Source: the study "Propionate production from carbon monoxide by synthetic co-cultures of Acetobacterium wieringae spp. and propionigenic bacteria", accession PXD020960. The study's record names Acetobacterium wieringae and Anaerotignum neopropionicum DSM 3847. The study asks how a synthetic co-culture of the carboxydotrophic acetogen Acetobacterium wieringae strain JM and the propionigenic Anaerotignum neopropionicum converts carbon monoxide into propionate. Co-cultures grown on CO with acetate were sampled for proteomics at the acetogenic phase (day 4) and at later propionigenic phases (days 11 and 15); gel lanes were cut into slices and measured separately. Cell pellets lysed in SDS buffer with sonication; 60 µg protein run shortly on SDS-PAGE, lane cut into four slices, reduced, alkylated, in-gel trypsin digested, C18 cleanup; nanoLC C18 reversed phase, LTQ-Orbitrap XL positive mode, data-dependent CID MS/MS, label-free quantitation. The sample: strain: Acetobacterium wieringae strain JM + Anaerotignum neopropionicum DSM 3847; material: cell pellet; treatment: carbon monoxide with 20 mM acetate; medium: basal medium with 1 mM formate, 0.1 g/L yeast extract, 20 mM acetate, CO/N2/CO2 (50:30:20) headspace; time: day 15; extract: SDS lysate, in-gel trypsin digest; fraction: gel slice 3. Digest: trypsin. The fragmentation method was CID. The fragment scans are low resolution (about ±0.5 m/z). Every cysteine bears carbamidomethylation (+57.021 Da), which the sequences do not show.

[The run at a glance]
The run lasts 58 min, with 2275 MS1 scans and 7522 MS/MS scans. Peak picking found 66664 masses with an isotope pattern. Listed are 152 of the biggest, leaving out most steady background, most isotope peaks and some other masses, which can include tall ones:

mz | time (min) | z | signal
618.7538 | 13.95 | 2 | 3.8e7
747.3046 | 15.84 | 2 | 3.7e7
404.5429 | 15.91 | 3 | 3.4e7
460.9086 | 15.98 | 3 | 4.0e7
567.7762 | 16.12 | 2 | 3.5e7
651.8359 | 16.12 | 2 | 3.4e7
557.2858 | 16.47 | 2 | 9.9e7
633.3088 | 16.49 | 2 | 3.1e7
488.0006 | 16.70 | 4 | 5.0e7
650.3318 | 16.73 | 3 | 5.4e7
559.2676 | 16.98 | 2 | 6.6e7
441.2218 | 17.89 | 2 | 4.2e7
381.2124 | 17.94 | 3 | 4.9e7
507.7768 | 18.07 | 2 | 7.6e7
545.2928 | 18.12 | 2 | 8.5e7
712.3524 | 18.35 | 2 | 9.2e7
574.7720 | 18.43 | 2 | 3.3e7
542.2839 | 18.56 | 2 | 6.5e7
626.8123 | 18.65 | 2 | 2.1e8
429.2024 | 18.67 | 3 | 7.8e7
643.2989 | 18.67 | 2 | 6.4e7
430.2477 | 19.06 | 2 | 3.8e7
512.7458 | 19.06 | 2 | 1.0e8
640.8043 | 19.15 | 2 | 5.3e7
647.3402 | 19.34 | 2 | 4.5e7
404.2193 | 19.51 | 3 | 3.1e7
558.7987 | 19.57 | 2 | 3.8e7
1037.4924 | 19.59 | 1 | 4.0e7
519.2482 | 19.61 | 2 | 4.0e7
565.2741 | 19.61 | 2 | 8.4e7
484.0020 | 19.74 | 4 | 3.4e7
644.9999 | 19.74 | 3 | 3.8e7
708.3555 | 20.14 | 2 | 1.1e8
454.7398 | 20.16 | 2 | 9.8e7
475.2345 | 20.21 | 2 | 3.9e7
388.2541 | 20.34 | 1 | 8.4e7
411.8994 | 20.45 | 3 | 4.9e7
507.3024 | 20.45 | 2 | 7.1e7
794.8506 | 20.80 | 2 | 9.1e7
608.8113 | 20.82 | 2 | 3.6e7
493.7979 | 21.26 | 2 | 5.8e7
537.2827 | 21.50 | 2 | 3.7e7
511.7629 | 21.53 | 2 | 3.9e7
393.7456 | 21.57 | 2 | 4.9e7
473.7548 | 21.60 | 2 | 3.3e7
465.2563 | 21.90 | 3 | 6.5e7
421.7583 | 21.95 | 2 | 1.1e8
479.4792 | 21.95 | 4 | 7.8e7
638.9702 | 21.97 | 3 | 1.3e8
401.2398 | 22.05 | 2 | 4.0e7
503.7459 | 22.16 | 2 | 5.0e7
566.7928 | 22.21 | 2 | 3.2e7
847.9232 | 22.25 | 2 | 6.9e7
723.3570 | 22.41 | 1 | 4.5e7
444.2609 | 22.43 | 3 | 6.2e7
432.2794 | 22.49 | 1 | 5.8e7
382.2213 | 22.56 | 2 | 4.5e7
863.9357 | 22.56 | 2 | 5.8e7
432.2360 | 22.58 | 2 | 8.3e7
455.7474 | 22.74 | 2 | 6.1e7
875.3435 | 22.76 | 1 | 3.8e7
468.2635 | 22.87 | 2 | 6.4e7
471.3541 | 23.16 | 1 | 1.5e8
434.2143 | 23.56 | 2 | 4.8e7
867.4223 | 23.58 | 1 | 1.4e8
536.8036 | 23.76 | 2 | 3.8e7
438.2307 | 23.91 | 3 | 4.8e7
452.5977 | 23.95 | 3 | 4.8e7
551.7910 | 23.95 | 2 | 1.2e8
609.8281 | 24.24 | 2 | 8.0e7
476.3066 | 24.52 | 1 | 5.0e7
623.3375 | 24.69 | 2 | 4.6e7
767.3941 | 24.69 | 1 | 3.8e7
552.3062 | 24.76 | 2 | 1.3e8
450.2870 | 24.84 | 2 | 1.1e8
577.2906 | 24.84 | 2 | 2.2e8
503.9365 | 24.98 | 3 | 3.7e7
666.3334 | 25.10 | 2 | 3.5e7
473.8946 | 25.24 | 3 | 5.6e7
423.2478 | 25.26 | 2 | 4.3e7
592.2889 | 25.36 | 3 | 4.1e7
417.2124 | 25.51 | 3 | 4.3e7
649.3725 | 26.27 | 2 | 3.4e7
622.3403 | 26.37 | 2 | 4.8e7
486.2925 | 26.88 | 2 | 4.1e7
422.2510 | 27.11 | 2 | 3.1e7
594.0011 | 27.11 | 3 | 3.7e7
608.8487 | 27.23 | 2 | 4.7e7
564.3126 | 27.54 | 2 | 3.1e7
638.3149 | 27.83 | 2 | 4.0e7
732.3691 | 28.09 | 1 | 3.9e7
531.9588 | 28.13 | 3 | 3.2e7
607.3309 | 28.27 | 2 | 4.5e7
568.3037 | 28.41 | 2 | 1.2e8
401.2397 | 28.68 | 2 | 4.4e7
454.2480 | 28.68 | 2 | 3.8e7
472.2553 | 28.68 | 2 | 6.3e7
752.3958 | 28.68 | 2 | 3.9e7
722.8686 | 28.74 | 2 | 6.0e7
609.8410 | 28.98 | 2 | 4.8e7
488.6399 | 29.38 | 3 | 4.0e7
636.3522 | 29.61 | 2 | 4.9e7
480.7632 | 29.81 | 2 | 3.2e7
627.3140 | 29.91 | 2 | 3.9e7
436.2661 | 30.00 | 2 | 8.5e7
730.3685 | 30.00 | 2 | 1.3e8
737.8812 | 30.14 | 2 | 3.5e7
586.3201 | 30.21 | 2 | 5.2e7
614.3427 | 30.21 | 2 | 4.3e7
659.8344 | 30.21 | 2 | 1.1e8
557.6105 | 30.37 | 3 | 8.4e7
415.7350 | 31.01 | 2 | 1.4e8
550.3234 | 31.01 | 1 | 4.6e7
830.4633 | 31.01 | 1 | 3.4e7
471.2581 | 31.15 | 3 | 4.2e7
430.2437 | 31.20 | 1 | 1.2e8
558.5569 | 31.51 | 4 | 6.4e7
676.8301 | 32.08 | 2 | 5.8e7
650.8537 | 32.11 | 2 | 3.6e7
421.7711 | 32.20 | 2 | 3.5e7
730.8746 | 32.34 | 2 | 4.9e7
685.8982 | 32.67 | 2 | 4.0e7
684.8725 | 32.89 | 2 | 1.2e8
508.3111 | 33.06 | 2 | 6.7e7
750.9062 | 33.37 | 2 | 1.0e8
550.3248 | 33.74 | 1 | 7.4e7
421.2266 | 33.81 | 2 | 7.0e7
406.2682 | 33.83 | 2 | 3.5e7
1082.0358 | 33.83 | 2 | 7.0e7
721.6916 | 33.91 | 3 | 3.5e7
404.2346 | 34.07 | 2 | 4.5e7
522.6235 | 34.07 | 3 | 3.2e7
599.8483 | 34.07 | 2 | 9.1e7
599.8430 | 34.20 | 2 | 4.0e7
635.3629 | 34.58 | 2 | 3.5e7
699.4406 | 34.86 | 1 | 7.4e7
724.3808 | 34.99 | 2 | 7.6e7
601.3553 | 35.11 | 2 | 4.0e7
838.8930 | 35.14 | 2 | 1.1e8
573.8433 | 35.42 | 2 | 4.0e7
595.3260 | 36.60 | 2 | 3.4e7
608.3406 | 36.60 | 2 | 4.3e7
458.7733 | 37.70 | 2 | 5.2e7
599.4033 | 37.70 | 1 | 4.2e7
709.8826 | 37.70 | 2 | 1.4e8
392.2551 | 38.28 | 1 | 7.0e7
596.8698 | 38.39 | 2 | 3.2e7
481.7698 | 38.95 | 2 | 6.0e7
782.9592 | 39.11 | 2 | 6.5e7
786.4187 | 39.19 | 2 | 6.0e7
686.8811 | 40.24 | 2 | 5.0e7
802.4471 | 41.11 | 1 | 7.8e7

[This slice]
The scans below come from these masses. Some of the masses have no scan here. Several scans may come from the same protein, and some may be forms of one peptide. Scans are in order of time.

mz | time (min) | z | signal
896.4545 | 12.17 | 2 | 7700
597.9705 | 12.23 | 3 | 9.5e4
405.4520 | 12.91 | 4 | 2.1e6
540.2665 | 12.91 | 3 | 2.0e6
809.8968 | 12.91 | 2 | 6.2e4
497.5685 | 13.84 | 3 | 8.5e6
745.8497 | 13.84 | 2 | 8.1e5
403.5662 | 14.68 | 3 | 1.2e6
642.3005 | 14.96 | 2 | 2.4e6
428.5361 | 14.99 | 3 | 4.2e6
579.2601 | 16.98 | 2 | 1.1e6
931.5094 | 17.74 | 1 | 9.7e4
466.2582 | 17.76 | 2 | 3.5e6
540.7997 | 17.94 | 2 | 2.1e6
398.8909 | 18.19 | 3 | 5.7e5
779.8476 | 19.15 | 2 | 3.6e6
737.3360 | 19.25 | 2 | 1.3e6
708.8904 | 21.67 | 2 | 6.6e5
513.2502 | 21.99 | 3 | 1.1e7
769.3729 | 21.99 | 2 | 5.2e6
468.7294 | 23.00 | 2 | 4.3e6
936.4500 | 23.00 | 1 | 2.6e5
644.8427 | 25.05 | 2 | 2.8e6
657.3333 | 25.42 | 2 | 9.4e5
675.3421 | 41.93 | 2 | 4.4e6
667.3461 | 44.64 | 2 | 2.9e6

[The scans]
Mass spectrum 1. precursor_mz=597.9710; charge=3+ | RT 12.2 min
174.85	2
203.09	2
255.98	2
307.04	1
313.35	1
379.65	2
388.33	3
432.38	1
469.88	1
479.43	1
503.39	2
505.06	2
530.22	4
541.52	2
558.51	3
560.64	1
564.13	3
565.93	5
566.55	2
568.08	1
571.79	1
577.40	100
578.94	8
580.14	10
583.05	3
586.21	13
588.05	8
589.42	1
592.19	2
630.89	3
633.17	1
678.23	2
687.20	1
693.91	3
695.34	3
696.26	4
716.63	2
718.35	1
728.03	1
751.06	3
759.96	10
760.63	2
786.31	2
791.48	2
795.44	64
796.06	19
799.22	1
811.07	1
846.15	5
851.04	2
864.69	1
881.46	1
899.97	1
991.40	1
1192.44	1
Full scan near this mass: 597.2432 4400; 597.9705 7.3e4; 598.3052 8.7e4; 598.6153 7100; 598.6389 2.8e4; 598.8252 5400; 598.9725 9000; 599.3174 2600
Assignment: TTAEETTTTKQPDQIK
Probability correct: 99%
Lower-ranked matches: none in contention
Source protein: Uncharacterized protein (ACWI_11120, A0A1F2PJ75, Acetobacterium wieringae)
Ions assigned: {"255.98": "b3-H2O+", "388.33": "y3+", "580.14": "y10++", "588.05": "b11-H2O++", "630.89": "y11++", "693.91": "b13-H2O++", "695.34": "y12++", "751.06": "y13-H2O++", "759.96": "y13++", "795.44": "y14++", "846.15": "y15++"}

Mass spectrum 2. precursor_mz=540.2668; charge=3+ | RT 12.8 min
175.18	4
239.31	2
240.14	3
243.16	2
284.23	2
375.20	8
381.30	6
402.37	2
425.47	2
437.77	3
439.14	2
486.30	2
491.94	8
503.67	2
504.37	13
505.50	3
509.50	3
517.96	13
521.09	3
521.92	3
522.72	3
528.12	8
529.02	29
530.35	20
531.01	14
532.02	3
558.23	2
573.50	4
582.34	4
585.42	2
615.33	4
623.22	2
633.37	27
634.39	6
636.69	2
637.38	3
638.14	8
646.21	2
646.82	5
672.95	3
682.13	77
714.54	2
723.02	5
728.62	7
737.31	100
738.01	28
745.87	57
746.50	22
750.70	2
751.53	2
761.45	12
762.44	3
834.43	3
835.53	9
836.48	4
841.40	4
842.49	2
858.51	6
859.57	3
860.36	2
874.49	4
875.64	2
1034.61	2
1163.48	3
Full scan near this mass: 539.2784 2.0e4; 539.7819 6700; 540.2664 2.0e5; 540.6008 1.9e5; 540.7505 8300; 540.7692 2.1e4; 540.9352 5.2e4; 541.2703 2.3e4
Assignment: KQAQECLKEEAER
Probability correct: 99%
Lower-ranked matches: none in contention
Source protein: Small ribosomal subunit protein uS2 (rpsB, A0A136WF63, Anaerotignum neopropionicum)
Ions assigned: {"175.18": "y1+", "375.20": "y3+", "381.30": "y6++", "437.77": "y7++", "486.30": "y4-H2O+", "491.94": "y12-H2O+++ or y12-NH3+++", "504.37": "y4+", "505.50": "y4+ isotope", "517.96": "y8++", "582.34": "y9++", "585.42": "b5+", "615.33": "y5-H2O+", "633.37": "y5+", "634.39": "y5+ isotope", "637.38": "y10-H2O++", "682.13": "y11++", "723.02": "b12++", "737.31": "y12-H2O++ or y12-NH3++", "745.87": "y12++", "761.45": "y6+", "762.44": "y6+ isotope", "858.51": "b7+", "859.57": "b7+ isotope", "874.49": "y7+", "875.64": "y7+ isotope", "1034.61": "y8+", "1163.48": "y9+"}

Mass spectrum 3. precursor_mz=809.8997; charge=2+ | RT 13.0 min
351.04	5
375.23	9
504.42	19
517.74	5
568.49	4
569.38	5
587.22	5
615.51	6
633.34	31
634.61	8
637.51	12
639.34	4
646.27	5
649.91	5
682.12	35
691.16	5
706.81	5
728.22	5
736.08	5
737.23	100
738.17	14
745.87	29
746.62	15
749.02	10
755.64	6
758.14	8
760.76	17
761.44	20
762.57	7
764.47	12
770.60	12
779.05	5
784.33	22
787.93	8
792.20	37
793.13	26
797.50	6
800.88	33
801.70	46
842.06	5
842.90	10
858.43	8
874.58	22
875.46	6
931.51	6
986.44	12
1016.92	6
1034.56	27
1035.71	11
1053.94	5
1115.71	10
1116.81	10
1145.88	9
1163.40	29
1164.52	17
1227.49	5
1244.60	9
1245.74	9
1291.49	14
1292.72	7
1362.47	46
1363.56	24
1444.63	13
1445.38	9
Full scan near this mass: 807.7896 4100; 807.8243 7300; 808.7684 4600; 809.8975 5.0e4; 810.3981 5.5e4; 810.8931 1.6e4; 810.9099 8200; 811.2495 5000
The same neutral mass as scan 2, at another charge and at about the same time. Shared peaks include scan 2's y5+, y6+, y7+, y8+, y8++, y9+, y11++ and y12++.
Assignment: KQAQECLKEEAER
Probability correct: 99%
Lower-ranked matches: none in contention
Source protein: Small ribosomal subunit protein uS2 (rpsB, A0A136WF63, Anaerotignum neopropionicum)
Ions assigned: {"375.23": "y3+", "504.42": "y4+", "517.74": "y8++", "633.34": "y5+", "637.51": "y10-H2O++", "646.27": "y10++", "682.12": "y11++", "728.22": "b6-NH3+", "745.87": "y12++", "761.44": "y6+", "762.57": "y6+ isotope", "800.88": "parent-H2O++", "801.70": "parent-NH3++", "858.43": "b7+", "874.58": "y7+", "875.46": "y7+ isotope", "986.44": "b8+", "1034.56": "y8+", "1035.71": "y8+ isotope", "1115.71": "b9+", "1163.40": "y9+", "1164.52": "y9+ isotope", "1227.49": "b10-NH3+", "1244.60": "b10+", "1291.49": "y10+", "1362.47": "y11+", "1363.56": "y11+ isotope", "1444.63": "b12+"}

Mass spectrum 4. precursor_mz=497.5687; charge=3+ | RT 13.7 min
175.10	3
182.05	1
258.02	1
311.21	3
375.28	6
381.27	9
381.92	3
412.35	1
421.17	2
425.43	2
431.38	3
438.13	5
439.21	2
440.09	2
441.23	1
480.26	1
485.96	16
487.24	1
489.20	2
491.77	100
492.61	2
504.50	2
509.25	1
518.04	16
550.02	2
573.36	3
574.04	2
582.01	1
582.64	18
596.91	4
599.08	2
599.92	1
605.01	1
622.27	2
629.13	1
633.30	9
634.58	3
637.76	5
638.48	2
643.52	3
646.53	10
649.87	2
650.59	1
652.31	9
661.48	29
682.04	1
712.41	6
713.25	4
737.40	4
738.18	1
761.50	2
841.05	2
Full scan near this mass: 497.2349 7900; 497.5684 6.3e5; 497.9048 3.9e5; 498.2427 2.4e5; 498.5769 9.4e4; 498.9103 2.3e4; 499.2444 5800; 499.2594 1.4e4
Compared with scan 2, the neutral mass is about 128.09 Da lighter. Recurring here: scan 2's y1+, y3+, y5+, y6++, y8++ and y9++.
Assignment: QAQECLKEEAER
Probability correct: 99%
Lower-ranked matches: none in contention
Source protein: Small ribosomal subunit protein uS2 (rpsB, A0A136WF63, Anaerotignum neopropionicum)
Ions assigned: {"175.10": "y1+", "311.21": "b3-NH3+", "375.28": "y3+", "381.27": "y6++", "491.77": "parent-H2O+++", "518.04": "y8++", "573.36": "y9-H2O++", "582.64": "y9++", "633.30": "y5+", "646.53": "y10++", "712.41": "b6-H2O+", "713.25": "b6-H2O+ isotope"}

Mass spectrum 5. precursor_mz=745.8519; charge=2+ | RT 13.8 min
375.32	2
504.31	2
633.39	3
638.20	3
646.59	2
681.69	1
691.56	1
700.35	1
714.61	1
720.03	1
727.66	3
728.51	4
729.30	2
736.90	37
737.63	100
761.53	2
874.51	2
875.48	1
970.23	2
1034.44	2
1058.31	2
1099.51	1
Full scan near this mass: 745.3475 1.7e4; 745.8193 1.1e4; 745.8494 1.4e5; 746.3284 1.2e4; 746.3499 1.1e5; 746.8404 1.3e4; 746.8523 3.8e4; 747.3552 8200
The same neutral mass as scan 4, in a different charge state and at about the same time. The peaks in common include that scan's y3+, y5+ and y10++.
Assignment: QAQECLKEEAER
Probability correct: 99%
Lower-ranked matches: none in contention
Source protein: Small ribosomal subunit protein uS2 (rpsB, A0A136WF63, Anaerotignum neopropionicum)
Ions assigned: {"375.32": "y3+", "504.31": "y4+", "633.39": "y5+", "646.59": "y10++", "736.90": "parent-H2O++", "761.53": "y6+", "1034.44": "y8+", "1099.51": "b9-NH3+"}

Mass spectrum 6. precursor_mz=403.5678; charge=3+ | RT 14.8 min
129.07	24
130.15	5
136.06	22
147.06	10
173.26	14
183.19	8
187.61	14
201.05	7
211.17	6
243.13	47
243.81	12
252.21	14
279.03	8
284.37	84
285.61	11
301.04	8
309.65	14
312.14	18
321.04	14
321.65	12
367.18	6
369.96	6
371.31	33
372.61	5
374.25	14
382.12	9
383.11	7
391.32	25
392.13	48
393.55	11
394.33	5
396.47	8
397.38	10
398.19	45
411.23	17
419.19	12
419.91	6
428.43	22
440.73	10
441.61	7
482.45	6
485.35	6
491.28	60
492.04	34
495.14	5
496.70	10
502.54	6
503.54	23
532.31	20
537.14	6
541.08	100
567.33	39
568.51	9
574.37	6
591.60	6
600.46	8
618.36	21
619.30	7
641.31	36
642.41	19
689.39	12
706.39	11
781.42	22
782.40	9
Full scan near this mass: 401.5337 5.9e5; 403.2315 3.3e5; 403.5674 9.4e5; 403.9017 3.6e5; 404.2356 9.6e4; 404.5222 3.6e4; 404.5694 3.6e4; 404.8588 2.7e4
Assignment: KVTVYDEVKK
Probability correct: 99%
Lower-ranked matches: none in contention
Source protein: Large ribosomal subunit protein bL17 (rplQ, A0A136WCU4, Anaerotignum neopropionicum)
Ions assigned: {"136.06": "imm. Y", "147.06": "y1+", "187.61": "y3++", "211.17": "b2-NH3+", "252.21": "y4++", "309.65": "y5++", "374.25": "y3+", "391.32": "y6++", "411.23": "b4-NH3+", "428.43": "b4+", "440.73": "y7++", "482.45": "y8-H2O++", "485.35": "y4-H2O+", "491.28": "y8++", "541.08": "y9++", "574.37": "b5-NH3+", "618.36": "y5+", "619.30": "y5+ isotope", "706.39": "b6+", "781.42": "y6+", "782.40": "y6+ isotope"}

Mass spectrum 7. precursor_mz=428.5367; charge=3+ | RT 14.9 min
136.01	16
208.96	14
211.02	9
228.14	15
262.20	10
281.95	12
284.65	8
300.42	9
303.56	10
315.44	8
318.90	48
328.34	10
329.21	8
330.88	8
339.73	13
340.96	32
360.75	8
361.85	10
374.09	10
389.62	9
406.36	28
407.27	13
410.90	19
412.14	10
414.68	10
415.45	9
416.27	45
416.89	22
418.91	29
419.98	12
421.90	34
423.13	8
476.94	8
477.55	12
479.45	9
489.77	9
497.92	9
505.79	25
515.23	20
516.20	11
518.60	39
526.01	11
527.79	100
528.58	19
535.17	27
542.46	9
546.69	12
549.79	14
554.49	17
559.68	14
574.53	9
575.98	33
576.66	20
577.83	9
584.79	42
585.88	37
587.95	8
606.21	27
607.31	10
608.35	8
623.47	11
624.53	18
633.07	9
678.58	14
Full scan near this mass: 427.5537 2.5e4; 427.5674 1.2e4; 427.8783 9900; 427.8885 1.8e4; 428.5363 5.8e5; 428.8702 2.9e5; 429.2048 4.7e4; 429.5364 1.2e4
Assignment: KADEAYAEVCK
Probability correct: 95%
Lower-ranked matches: none in contention
Source protein: Small ribosomal subunit protein uS2 (rpsB, A0A136WF63, Anaerotignum neopropionicum)
Ions assigned: {"136.01": "imm. Y", "303.56": "y5++", "330.88": "b6-H2O++", "339.73": "b6++", "406.36": "y3+", "515.23": "b5+", "535.17": "y4+", "606.21": "y5+", "607.31": "y5+ isotope"}

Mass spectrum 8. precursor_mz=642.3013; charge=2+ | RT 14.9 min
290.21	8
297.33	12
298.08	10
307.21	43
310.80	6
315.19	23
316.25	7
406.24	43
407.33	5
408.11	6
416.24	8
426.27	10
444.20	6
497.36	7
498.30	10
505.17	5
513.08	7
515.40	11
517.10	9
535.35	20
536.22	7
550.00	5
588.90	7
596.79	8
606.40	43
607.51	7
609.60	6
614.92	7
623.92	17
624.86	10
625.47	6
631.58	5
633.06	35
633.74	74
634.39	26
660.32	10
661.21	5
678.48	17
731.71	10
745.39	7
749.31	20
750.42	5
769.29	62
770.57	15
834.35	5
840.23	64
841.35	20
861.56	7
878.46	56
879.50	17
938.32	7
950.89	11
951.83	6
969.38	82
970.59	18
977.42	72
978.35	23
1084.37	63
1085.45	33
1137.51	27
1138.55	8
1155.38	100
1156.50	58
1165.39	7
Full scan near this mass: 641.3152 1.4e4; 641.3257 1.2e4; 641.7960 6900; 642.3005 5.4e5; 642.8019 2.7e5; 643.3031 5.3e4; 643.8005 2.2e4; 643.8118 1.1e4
Same neutral mass as scan 7, in a different charge state and at about the same time. Shared peaks include that scan's b5+, y3+, y4+ and y5+.
Assignment: KADEAYAEVCK
Probability correct: 99%
Lower-ranked matches: none in contention
Source protein: Small ribosomal subunit protein uS2 (rpsB, A0A136WF63, Anaerotignum neopropionicum)
Ions assigned: {"290.21": "y2-NH3+", "297.33": "b3-H2O+", "298.08": "b3-NH3+", "307.21": "y2+", "315.19": "b3+", "406.24": "y3+", "407.33": "y3+ isotope", "416.24": "a4+", "426.27": "b4-H2O+", "444.20": "b4+", "497.36": "b5-H2O+", "498.30": "b5-NH3+", "515.40": "b5+", "535.35": "y4+", "536.22": "y4+ isotope", "606.40": "y5+", "607.51": "y5+ isotope", "633.74": "parent-H2O++", "660.32": "b6-H2O+", "678.48": "b6+", "749.31": "b7+", "750.42": "b7+ isotope", "769.29": "y6+", "840.23": "y7+", "841.35": "y7+ isotope", "861.56": "b8-NH3+", "878.46": "b8+", "879.50": "b8+ isotope", "969.38": "y8+", "977.42": "b9+", "978.35": "b9+ isotope", "1084.37": "y9+", "1085.45": "y9+ isotope", "1137.51": "b10+", "1138.55": "b10+ isotope", "1155.38": "y10+", "1156.50": "y10+ isotope"}

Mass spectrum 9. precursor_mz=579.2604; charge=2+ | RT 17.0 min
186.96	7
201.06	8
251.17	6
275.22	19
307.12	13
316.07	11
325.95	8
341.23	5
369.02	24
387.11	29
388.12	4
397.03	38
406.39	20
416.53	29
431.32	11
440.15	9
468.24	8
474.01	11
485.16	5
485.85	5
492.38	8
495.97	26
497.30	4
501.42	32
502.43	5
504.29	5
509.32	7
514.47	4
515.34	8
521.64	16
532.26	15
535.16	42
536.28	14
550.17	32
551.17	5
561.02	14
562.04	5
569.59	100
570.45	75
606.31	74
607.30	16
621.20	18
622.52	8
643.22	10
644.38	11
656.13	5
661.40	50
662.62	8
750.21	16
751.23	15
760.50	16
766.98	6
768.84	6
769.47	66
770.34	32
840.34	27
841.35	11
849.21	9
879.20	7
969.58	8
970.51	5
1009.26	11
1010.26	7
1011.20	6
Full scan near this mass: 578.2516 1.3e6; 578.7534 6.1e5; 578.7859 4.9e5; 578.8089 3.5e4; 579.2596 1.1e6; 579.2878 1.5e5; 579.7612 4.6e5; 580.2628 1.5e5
Assignment: ADEAYAEVCK with an M+2 precursor
Probability correct: 99%
Lower-ranked matches: none in contention
Source protein: Small ribosomal subunit protein uS2 (rpsB, A0A136WF63, Anaerotignum neopropionicum)
Ions assigned: {"186.96": "b2+", "307.12": "y2+", "316.07": "b3+", "369.02": "b4-H2O+", "387.11": "b4+", "485.16": "y8++", "532.26": "b5-H2O+", "535.16": "y4+", "536.28": "y4+ isotope", "550.17": "b5+", "551.17": "b5+ isotope", "569.59": "parent-H2O++", "606.31": "y5+", "607.30": "y5+ isotope", "621.20": "b6+", "750.21": "b7+", "769.47": "y6+", "770.34": "y6+ isotope", "840.34": "y7+", "841.35": "y7+ isotope", "849.21": "b8+", "1009.26": "b9+", "1010.26": "b9+ isotope"}

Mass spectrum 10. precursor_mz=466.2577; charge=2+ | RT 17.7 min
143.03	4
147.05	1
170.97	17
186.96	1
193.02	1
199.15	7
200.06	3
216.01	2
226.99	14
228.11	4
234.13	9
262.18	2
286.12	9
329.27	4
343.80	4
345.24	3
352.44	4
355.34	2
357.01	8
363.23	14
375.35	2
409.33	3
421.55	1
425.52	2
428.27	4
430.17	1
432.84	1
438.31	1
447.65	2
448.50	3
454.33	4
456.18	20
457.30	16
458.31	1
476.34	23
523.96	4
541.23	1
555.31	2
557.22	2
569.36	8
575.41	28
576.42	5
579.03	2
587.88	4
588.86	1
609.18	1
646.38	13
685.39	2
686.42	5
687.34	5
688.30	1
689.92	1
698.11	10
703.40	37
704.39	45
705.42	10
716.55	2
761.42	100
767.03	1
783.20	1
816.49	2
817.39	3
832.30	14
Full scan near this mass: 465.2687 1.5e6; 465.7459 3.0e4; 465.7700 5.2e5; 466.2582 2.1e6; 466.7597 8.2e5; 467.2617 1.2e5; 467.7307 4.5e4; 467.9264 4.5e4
Assignment: VADAVLESK
Probability correct: 99%
Lower-ranked matches: none in contention
Source protein: Small ribosomal subunit protein uS2 (rpsB, A0A136WF63, Anaerotignum neopropionicum)
Ions assigned: {"143.03": "a2+", "170.97": "b2+", "234.13": "y2+", "286.12": "b3+", "329.27": "a4+", "345.24": "y3-H2O+", "357.01": "b4+", "363.23": "y3+", "428.27": "a5+", "456.18": "b5+", "476.34": "y4+", "569.36": "b6+", "575.41": "y5+", "576.42": "y5+ isotope", "646.38": "y6+", "698.11": "b7+", "761.42": "y7+", "832.30": "y8+"}

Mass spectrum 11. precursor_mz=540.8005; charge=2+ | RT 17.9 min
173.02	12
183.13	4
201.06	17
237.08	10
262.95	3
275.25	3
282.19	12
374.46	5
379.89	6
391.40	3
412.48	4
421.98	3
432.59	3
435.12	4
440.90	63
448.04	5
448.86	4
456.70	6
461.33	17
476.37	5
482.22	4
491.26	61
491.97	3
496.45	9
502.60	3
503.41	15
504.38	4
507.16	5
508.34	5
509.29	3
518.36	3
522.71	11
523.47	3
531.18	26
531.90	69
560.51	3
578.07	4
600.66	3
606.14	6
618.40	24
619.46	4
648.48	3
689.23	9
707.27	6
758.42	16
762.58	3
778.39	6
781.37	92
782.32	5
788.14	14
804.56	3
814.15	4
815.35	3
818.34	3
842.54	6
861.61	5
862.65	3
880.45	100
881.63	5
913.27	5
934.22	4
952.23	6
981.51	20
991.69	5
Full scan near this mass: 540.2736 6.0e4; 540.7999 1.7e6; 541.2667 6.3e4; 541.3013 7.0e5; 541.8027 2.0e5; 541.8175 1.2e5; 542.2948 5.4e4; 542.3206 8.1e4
Against scan 6, this peptide measures about 128.10 Da lighter. The peaks in common include scan 6's y5+, y6+, y7++ and y8++.
Assignment: VTVYDEVKK
Probability correct: 99%
Lower-ranked matches: none in contention
Source protein: Large ribosomal subunit protein bL17 (rplQ, A0A136WCU4, Anaerotignum neopropionicum)
Ions assigned: {"173.02": "a2+", "183.13": "b2-H2O+", "201.06": "b2+", "275.25": "y2+", "282.19": "b3-H2O+", "440.90": "y7++", "491.26": "y8++", "503.41": "y4+", "504.38": "y4+ isotope", "531.90": "parent-H2O++", "618.40": "y5+", "619.46": "y5+ isotope", "689.23": "b6-H2O+", "707.27": "b6+", "778.39": "a7+", "781.37": "y6+", "782.32": "y6+ isotope", "880.45": "y7+", "881.63": "y7+ isotope", "981.51": "y8+"}

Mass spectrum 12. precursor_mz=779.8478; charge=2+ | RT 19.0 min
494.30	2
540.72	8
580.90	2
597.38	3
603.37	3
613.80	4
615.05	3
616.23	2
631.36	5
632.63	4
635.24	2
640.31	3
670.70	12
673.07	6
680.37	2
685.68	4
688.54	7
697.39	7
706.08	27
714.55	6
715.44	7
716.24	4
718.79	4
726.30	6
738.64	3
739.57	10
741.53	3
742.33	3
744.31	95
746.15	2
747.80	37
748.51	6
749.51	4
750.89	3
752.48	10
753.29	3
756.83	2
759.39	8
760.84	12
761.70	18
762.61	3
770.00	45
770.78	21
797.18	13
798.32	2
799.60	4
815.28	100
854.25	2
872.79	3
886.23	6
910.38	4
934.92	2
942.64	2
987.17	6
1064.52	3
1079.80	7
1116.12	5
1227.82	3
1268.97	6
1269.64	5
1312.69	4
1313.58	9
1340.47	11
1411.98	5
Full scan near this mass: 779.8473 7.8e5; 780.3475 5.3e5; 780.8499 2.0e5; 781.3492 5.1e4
Assignment: QGEQETAAPEEVAAE
Probability correct: 99%
Lower-ranked matches: none in contention
Source protein: Small ribosomal subunit protein uS2 (rpsB, A0A136WF63, Anaerotignum neopropionicum)
Ions assigned: {"673.07": "b6+", "744.31": "y7+", "797.18": "b8-H2O+ or y8-H2O+", "815.28": "y8+", "886.23": "y9+", "1269.64": "b12+", "1340.47": "b13+"}

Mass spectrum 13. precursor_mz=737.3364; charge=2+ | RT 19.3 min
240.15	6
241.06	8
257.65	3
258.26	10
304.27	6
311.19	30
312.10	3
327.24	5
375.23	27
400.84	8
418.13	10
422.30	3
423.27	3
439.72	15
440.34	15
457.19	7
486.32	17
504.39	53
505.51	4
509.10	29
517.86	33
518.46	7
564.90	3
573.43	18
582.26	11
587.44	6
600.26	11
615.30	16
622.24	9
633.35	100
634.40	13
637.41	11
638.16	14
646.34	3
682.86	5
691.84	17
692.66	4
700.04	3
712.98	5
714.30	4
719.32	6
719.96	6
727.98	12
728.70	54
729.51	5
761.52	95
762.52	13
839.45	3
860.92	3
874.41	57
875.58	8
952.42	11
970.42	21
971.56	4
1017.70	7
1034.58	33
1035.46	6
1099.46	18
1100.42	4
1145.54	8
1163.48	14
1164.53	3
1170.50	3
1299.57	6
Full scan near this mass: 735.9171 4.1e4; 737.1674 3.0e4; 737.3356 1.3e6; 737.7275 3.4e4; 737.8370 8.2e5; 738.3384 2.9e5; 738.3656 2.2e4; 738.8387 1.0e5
Against scan 4, this peptide measures about 17.03 Da lighter. The peaks in common include that scan's y3+, y5+, y8++ and y10++.
Assignment: [Gln->pyro-Glu]-QAQECLKEEAER
Probability correct: 99%
Lower-ranked matches: none in contention
Source protein: Small ribosomal subunit protein uS2 (rpsB, A0A136WF63, Anaerotignum neopropionicum)
Ions assigned: {"304.27": "y2+", "311.19": "b3+", "375.23": "y3+", "422.30": "b4-H2O+", "440.34": "b4+", "504.39": "y4+", "505.51": "y4+ isotope", "517.86": "y8++", "573.43": "y9-H2O++", "582.26": "b5-H2O+", "600.26": "b5+", "615.30": "y5-H2O+", "633.35": "y5+", "634.40": "y5+ isotope", "637.41": "y10-H2O++", "646.34": "y10++", "728.70": "parent-H2O++", "761.52": "y6+", "762.52": "y6+ isotope", "874.41": "y7+", "875.58": "y7+ isotope", "952.42": "b8-H2O+", "970.42": "b8+", "971.56": "b8+ isotope", "1034.58": "y8+", "1035.46": "y8+ isotope", "1099.46": "b9+", "1100.42": "b9+ isotope", "1145.54": "y9-H2O+", "1163.48": "y9+", "1164.53": "y9+ isotope", "1170.50": "b10+", "1299.57": "b11+"}

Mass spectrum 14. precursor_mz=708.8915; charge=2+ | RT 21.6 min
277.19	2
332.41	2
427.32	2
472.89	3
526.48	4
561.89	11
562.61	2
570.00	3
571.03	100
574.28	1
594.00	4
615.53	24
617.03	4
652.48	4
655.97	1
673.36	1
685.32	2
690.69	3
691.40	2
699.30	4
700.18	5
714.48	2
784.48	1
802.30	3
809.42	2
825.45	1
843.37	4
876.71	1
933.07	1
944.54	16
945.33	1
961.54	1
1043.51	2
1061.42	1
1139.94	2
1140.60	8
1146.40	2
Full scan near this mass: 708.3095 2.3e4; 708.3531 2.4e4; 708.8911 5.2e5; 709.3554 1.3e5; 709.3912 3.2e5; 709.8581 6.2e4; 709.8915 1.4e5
Assignment: LYPVTEVPADGKK
Probability correct: 99%
Lower-ranked matches: none in contention
Source protein: Large ribosomal subunit protein bL17 (rplQ, A0A136WCU4, Anaerotignum neopropionicum)
Ions assigned: {"472.89": "y9++", "561.89": "y11-H2O++", "571.03": "y11++", "615.53": "y6+", "652.48": "y12++", "802.30": "b7+", "843.37": "y8+", "944.54": "y9+", "1140.60": "y11+"}

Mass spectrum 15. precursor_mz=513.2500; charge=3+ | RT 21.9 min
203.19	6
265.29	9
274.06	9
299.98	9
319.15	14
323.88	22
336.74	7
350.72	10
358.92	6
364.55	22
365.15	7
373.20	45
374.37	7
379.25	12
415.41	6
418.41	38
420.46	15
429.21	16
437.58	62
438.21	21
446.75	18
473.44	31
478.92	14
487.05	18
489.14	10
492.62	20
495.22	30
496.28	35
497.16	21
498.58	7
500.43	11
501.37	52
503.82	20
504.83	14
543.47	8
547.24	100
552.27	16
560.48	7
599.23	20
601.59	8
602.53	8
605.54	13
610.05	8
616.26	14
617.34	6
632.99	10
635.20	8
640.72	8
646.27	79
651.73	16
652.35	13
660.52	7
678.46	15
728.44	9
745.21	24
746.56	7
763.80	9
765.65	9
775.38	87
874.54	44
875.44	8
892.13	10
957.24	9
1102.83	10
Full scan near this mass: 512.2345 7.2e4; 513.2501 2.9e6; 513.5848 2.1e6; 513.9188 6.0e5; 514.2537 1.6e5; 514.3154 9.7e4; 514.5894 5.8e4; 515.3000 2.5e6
Assignment: EKDNFEEVEVTAK
Probability correct: 99%
Lower-ranked matches: none in contention
Source protein: Large ribosomal subunit protein bL17 (rplQ, A0A136WCU4, Anaerotignum neopropionicum)
Ions assigned: {"274.06": "y5++", "319.15": "y3+", "323.88": "y6++", "373.20": "b3+", "374.37": "b3+ isotope", "418.41": "y4+", "437.58": "b7-H2O++", "446.75": "b7++", "487.05": "b4+", "496.28": "b8++", "547.24": "y5+", "610.05": "b10++", "616.26": "b5-H2O+", "617.34": "b5-H2O+ isotope", "640.72": "y11++", "646.27": "y6+", "651.73": "b11-H2O++", "775.38": "y7+", "892.13": "b7+"}

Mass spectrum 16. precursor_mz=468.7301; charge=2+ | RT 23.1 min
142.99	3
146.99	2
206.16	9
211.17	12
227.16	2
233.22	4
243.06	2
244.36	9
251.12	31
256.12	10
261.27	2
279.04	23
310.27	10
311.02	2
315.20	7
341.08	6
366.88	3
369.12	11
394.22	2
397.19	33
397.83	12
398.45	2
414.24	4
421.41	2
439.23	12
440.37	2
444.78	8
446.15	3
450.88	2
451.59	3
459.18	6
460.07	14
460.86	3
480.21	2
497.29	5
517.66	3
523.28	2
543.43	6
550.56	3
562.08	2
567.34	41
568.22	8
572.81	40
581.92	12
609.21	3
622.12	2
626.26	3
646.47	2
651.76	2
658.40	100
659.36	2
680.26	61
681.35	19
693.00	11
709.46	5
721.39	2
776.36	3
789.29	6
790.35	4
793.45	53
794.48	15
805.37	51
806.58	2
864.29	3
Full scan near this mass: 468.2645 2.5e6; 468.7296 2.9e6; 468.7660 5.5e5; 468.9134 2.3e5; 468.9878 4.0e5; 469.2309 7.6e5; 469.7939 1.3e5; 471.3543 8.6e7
Assignment: MFDEVAPK
Probability correct: 99%
Lower-ranked matches: none in contention
Source protein: Large ribosomal subunit protein bL17 (rplQ, A0A136WCU4, Anaerotignum neopropionicum)
Ions assigned: {"227.16": "y2-NH3+", "244.36": "y2+", "251.12": "a2+", "279.04": "b2+", "315.20": "y3+", "394.22": "b3+", "414.24": "y4+", "543.43": "y5+", "622.12": "b5+", "658.40": "y6+", "659.36": "y6+ isotope", "805.37": "y7+"}

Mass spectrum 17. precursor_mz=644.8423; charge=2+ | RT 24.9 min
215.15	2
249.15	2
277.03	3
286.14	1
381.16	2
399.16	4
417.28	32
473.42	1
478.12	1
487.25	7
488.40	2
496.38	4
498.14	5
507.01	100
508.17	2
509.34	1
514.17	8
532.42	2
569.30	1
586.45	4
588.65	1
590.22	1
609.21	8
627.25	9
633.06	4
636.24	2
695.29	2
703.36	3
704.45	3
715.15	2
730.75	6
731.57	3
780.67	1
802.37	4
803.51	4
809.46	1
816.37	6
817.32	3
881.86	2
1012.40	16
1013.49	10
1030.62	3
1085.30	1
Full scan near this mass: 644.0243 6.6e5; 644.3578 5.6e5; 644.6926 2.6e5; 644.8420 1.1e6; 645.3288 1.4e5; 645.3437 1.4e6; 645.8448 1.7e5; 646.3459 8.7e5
Relative to scan 14, the neutral mass is about 128.10 Da lighter. The peaks in common include scan 14's b7+. Shifted by that mass, divided by the ion's charge: scan 14's y6+ to 487.25 (y5+ here), y9+ to 816.37 (y8+ here), y11+ to 1012.40 (y10+ here), y11++ to 507.01 (y10++ here).
Assignment: LYPVTEVPADGK
Probability correct: 99%
Lower-ranked matches: none in contention
Source protein: Large ribosomal subunit protein bL17 (rplQ, A0A136WCU4, Anaerotignum neopropionicum)
Ions assigned: {"249.15": "a2+", "277.03": "b2+", "487.25": "y5+", "488.40": "y5+ isotope", "507.01": "y10++", "703.36": "b6+", "802.37": "b7+", "816.37": "y8+", "817.32": "y8+ isotope", "1012.40": "y10+", "1013.49": "y10+ isotope"}

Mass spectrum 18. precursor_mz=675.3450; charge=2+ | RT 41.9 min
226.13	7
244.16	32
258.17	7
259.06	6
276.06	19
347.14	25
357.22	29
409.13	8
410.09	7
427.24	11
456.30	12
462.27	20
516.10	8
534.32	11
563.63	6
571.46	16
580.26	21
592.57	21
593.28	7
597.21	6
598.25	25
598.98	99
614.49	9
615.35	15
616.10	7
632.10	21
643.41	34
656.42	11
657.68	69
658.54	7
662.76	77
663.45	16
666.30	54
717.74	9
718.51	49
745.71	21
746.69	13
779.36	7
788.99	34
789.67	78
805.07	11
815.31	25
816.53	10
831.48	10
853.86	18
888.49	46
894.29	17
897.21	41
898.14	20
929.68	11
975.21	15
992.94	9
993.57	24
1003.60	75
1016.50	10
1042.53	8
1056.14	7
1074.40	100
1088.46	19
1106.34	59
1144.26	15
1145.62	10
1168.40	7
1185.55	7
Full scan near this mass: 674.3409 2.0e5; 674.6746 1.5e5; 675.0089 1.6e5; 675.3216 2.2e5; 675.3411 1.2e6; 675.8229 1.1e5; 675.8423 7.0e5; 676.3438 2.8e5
Assignment: M[Oxidation]QADGIFDVLPK
Probability correct: 99%
Lower-ranked matches: none in contention
Source protein: Small ribosomal subunit protein uS2 (rpsB, A0A136WF63, Anaerotignum neopropionicum)
Ions assigned: {"226.13": "y2-H2O+", "244.16": "y2+", "258.17": "b2-H2O+", "276.06": "b2+", "347.14": "b3+", "357.22": "y3+", "456.30": "y4+", "462.27": "b4+", "571.46": "y5+", "615.35": "b6-NH3+", "632.10": "b6+", "666.30": "parent-H2O++", "718.51": "y6+", "779.36": "b7+", "831.48": "y7+", "888.49": "y8+", "894.29": "b8+", "993.57": "b9+", "1003.60": "y9+", "1074.40": "y10+", "1088.46": "b10-H2O+", "1106.34": "b10+"}

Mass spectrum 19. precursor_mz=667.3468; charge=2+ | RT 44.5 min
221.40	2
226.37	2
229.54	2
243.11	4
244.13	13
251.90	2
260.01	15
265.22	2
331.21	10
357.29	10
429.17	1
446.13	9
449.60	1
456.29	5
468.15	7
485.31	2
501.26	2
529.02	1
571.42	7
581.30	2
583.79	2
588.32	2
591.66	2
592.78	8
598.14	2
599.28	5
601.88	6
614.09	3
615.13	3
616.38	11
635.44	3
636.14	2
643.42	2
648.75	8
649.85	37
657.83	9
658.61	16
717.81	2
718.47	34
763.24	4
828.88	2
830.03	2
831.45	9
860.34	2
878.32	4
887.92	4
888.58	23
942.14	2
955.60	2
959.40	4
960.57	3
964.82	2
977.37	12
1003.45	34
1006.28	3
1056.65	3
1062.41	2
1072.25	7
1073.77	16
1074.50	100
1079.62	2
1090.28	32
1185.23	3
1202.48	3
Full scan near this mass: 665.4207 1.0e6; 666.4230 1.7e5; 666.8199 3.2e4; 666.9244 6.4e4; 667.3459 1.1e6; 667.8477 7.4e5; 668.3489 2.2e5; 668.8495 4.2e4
Against scan 18, the neutral mass is about 16.00 Da lighter. The peaks in common include scan 18's y3+, y4+, y5+, y6+, y7+, y8+, y9+ and y10+. Moved by the same mass: that scan's b2+ to 260.01, b3+ to 331.21, b4+ to 446.13, b6+ to 616.38, b7+ to 763.24.
Assignment: MQADGIFDVLPK
Probability correct: 99%
Lower-ranked matches: none in contention
Source protein: Small ribosomal subunit protein uS2 (rpsB, A0A136WF63, Anaerotignum neopropionicum)
Ions assigned: {"243.11": "b2-NH3+", "244.13": "y2+", "260.01": "b2+", "331.21": "b3+", "357.29": "y3+", "446.13": "b4+", "456.29": "y4+", "485.31": "b5-H2O+", "571.42": "y5+", "598.14": "b6-H2O+", "599.28": "b6-NH3+", "601.88": "y11++", "616.38": "b6+", "658.61": "parent-H2O++", "718.47": "y6+", "763.24": "b7+", "831.45": "y7+", "878.32": "b8+", "888.58": "y8+", "959.40": "b9-H2O+", "960.57": "b9-H2O+ isotope", "977.37": "b9+", "1003.45": "y9+", "1056.65": "y10-H2O+", "1074.50": "y10+", "1090.28": "b10+", "1202.48": "y11+"}

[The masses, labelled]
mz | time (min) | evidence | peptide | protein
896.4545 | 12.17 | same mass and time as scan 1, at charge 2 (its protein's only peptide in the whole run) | TTAEETTTTKQPDQIK | Uncharacterized protein (A0A1F2PJ75) (rests on one peptide)
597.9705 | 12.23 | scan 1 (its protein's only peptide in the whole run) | TTAEETTTTKQPDQIK | Uncharacterized protein (A0A1F2PJ75) (rests on one peptide)
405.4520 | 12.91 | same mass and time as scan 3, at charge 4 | KQAQECLKEEAER | rpsB
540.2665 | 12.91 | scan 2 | KQAQECLKEEAER | rpsB
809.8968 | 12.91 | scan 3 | KQAQECLKEEAER | rpsB
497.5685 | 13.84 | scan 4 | QAQECLKEEAER | rpsB
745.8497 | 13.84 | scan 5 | QAQECLKEEAER | rpsB
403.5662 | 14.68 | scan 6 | KVTVYDEVKK | rplQ
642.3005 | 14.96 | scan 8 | KADEAYAEVCK | rpsB
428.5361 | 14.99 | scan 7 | KADEAYAEVCK | rpsB
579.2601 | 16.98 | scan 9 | ADEAYAEVCK with an M+2 precursor | rpsB
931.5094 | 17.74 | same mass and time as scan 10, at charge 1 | VADAVLESK | rpsB
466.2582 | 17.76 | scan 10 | VADAVLESK | rpsB
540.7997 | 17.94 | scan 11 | VTVYDEVKK | rplQ
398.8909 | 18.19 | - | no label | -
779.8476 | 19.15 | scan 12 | QGEQETAAPEEVAAE | rpsB
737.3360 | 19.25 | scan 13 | [Gln->pyro-Glu]-QAQECLKEEAER | rpsB
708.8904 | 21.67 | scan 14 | LYPVTEVPADGKK | rplQ
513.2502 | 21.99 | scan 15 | EKDNFEEVEVTAK | rplQ
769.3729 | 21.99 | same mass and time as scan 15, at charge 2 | EKDNFEEVEVTAK | rplQ
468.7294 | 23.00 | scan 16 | MFDEVAPK | rplQ
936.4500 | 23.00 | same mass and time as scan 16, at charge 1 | MFDEVAPK | rplQ
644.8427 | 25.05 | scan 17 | LYPVTEVPADGK | rplQ
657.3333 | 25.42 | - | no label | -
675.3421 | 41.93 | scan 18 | M[Oxidation]QADGIFDVLPK | rpsB
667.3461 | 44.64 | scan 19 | MQADGIFDVLPK | rpsB

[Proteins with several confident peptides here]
- Scans 2, 3, 4, 5, 7, 8, 9, 10, 12, 13, 18 and 19: 7 peptides of Small ribosomal subunit protein uS2 (rpsB, A0A136WF63, Anaerotignum neopropionicum). These scans cover residues 49-59, 74-86, 120-131 and 217-240 of its 240 residues.
- Scans 6, 11, 14, 15, 16 and 17: 6 peptides of Large ribosomal subunit protein bL17 (rplQ, A0A136WCU4, Anaerotignum neopropionicum). These scans cover residues 57-69, 88-97, 117-129 and 143-150 of its 180 residues.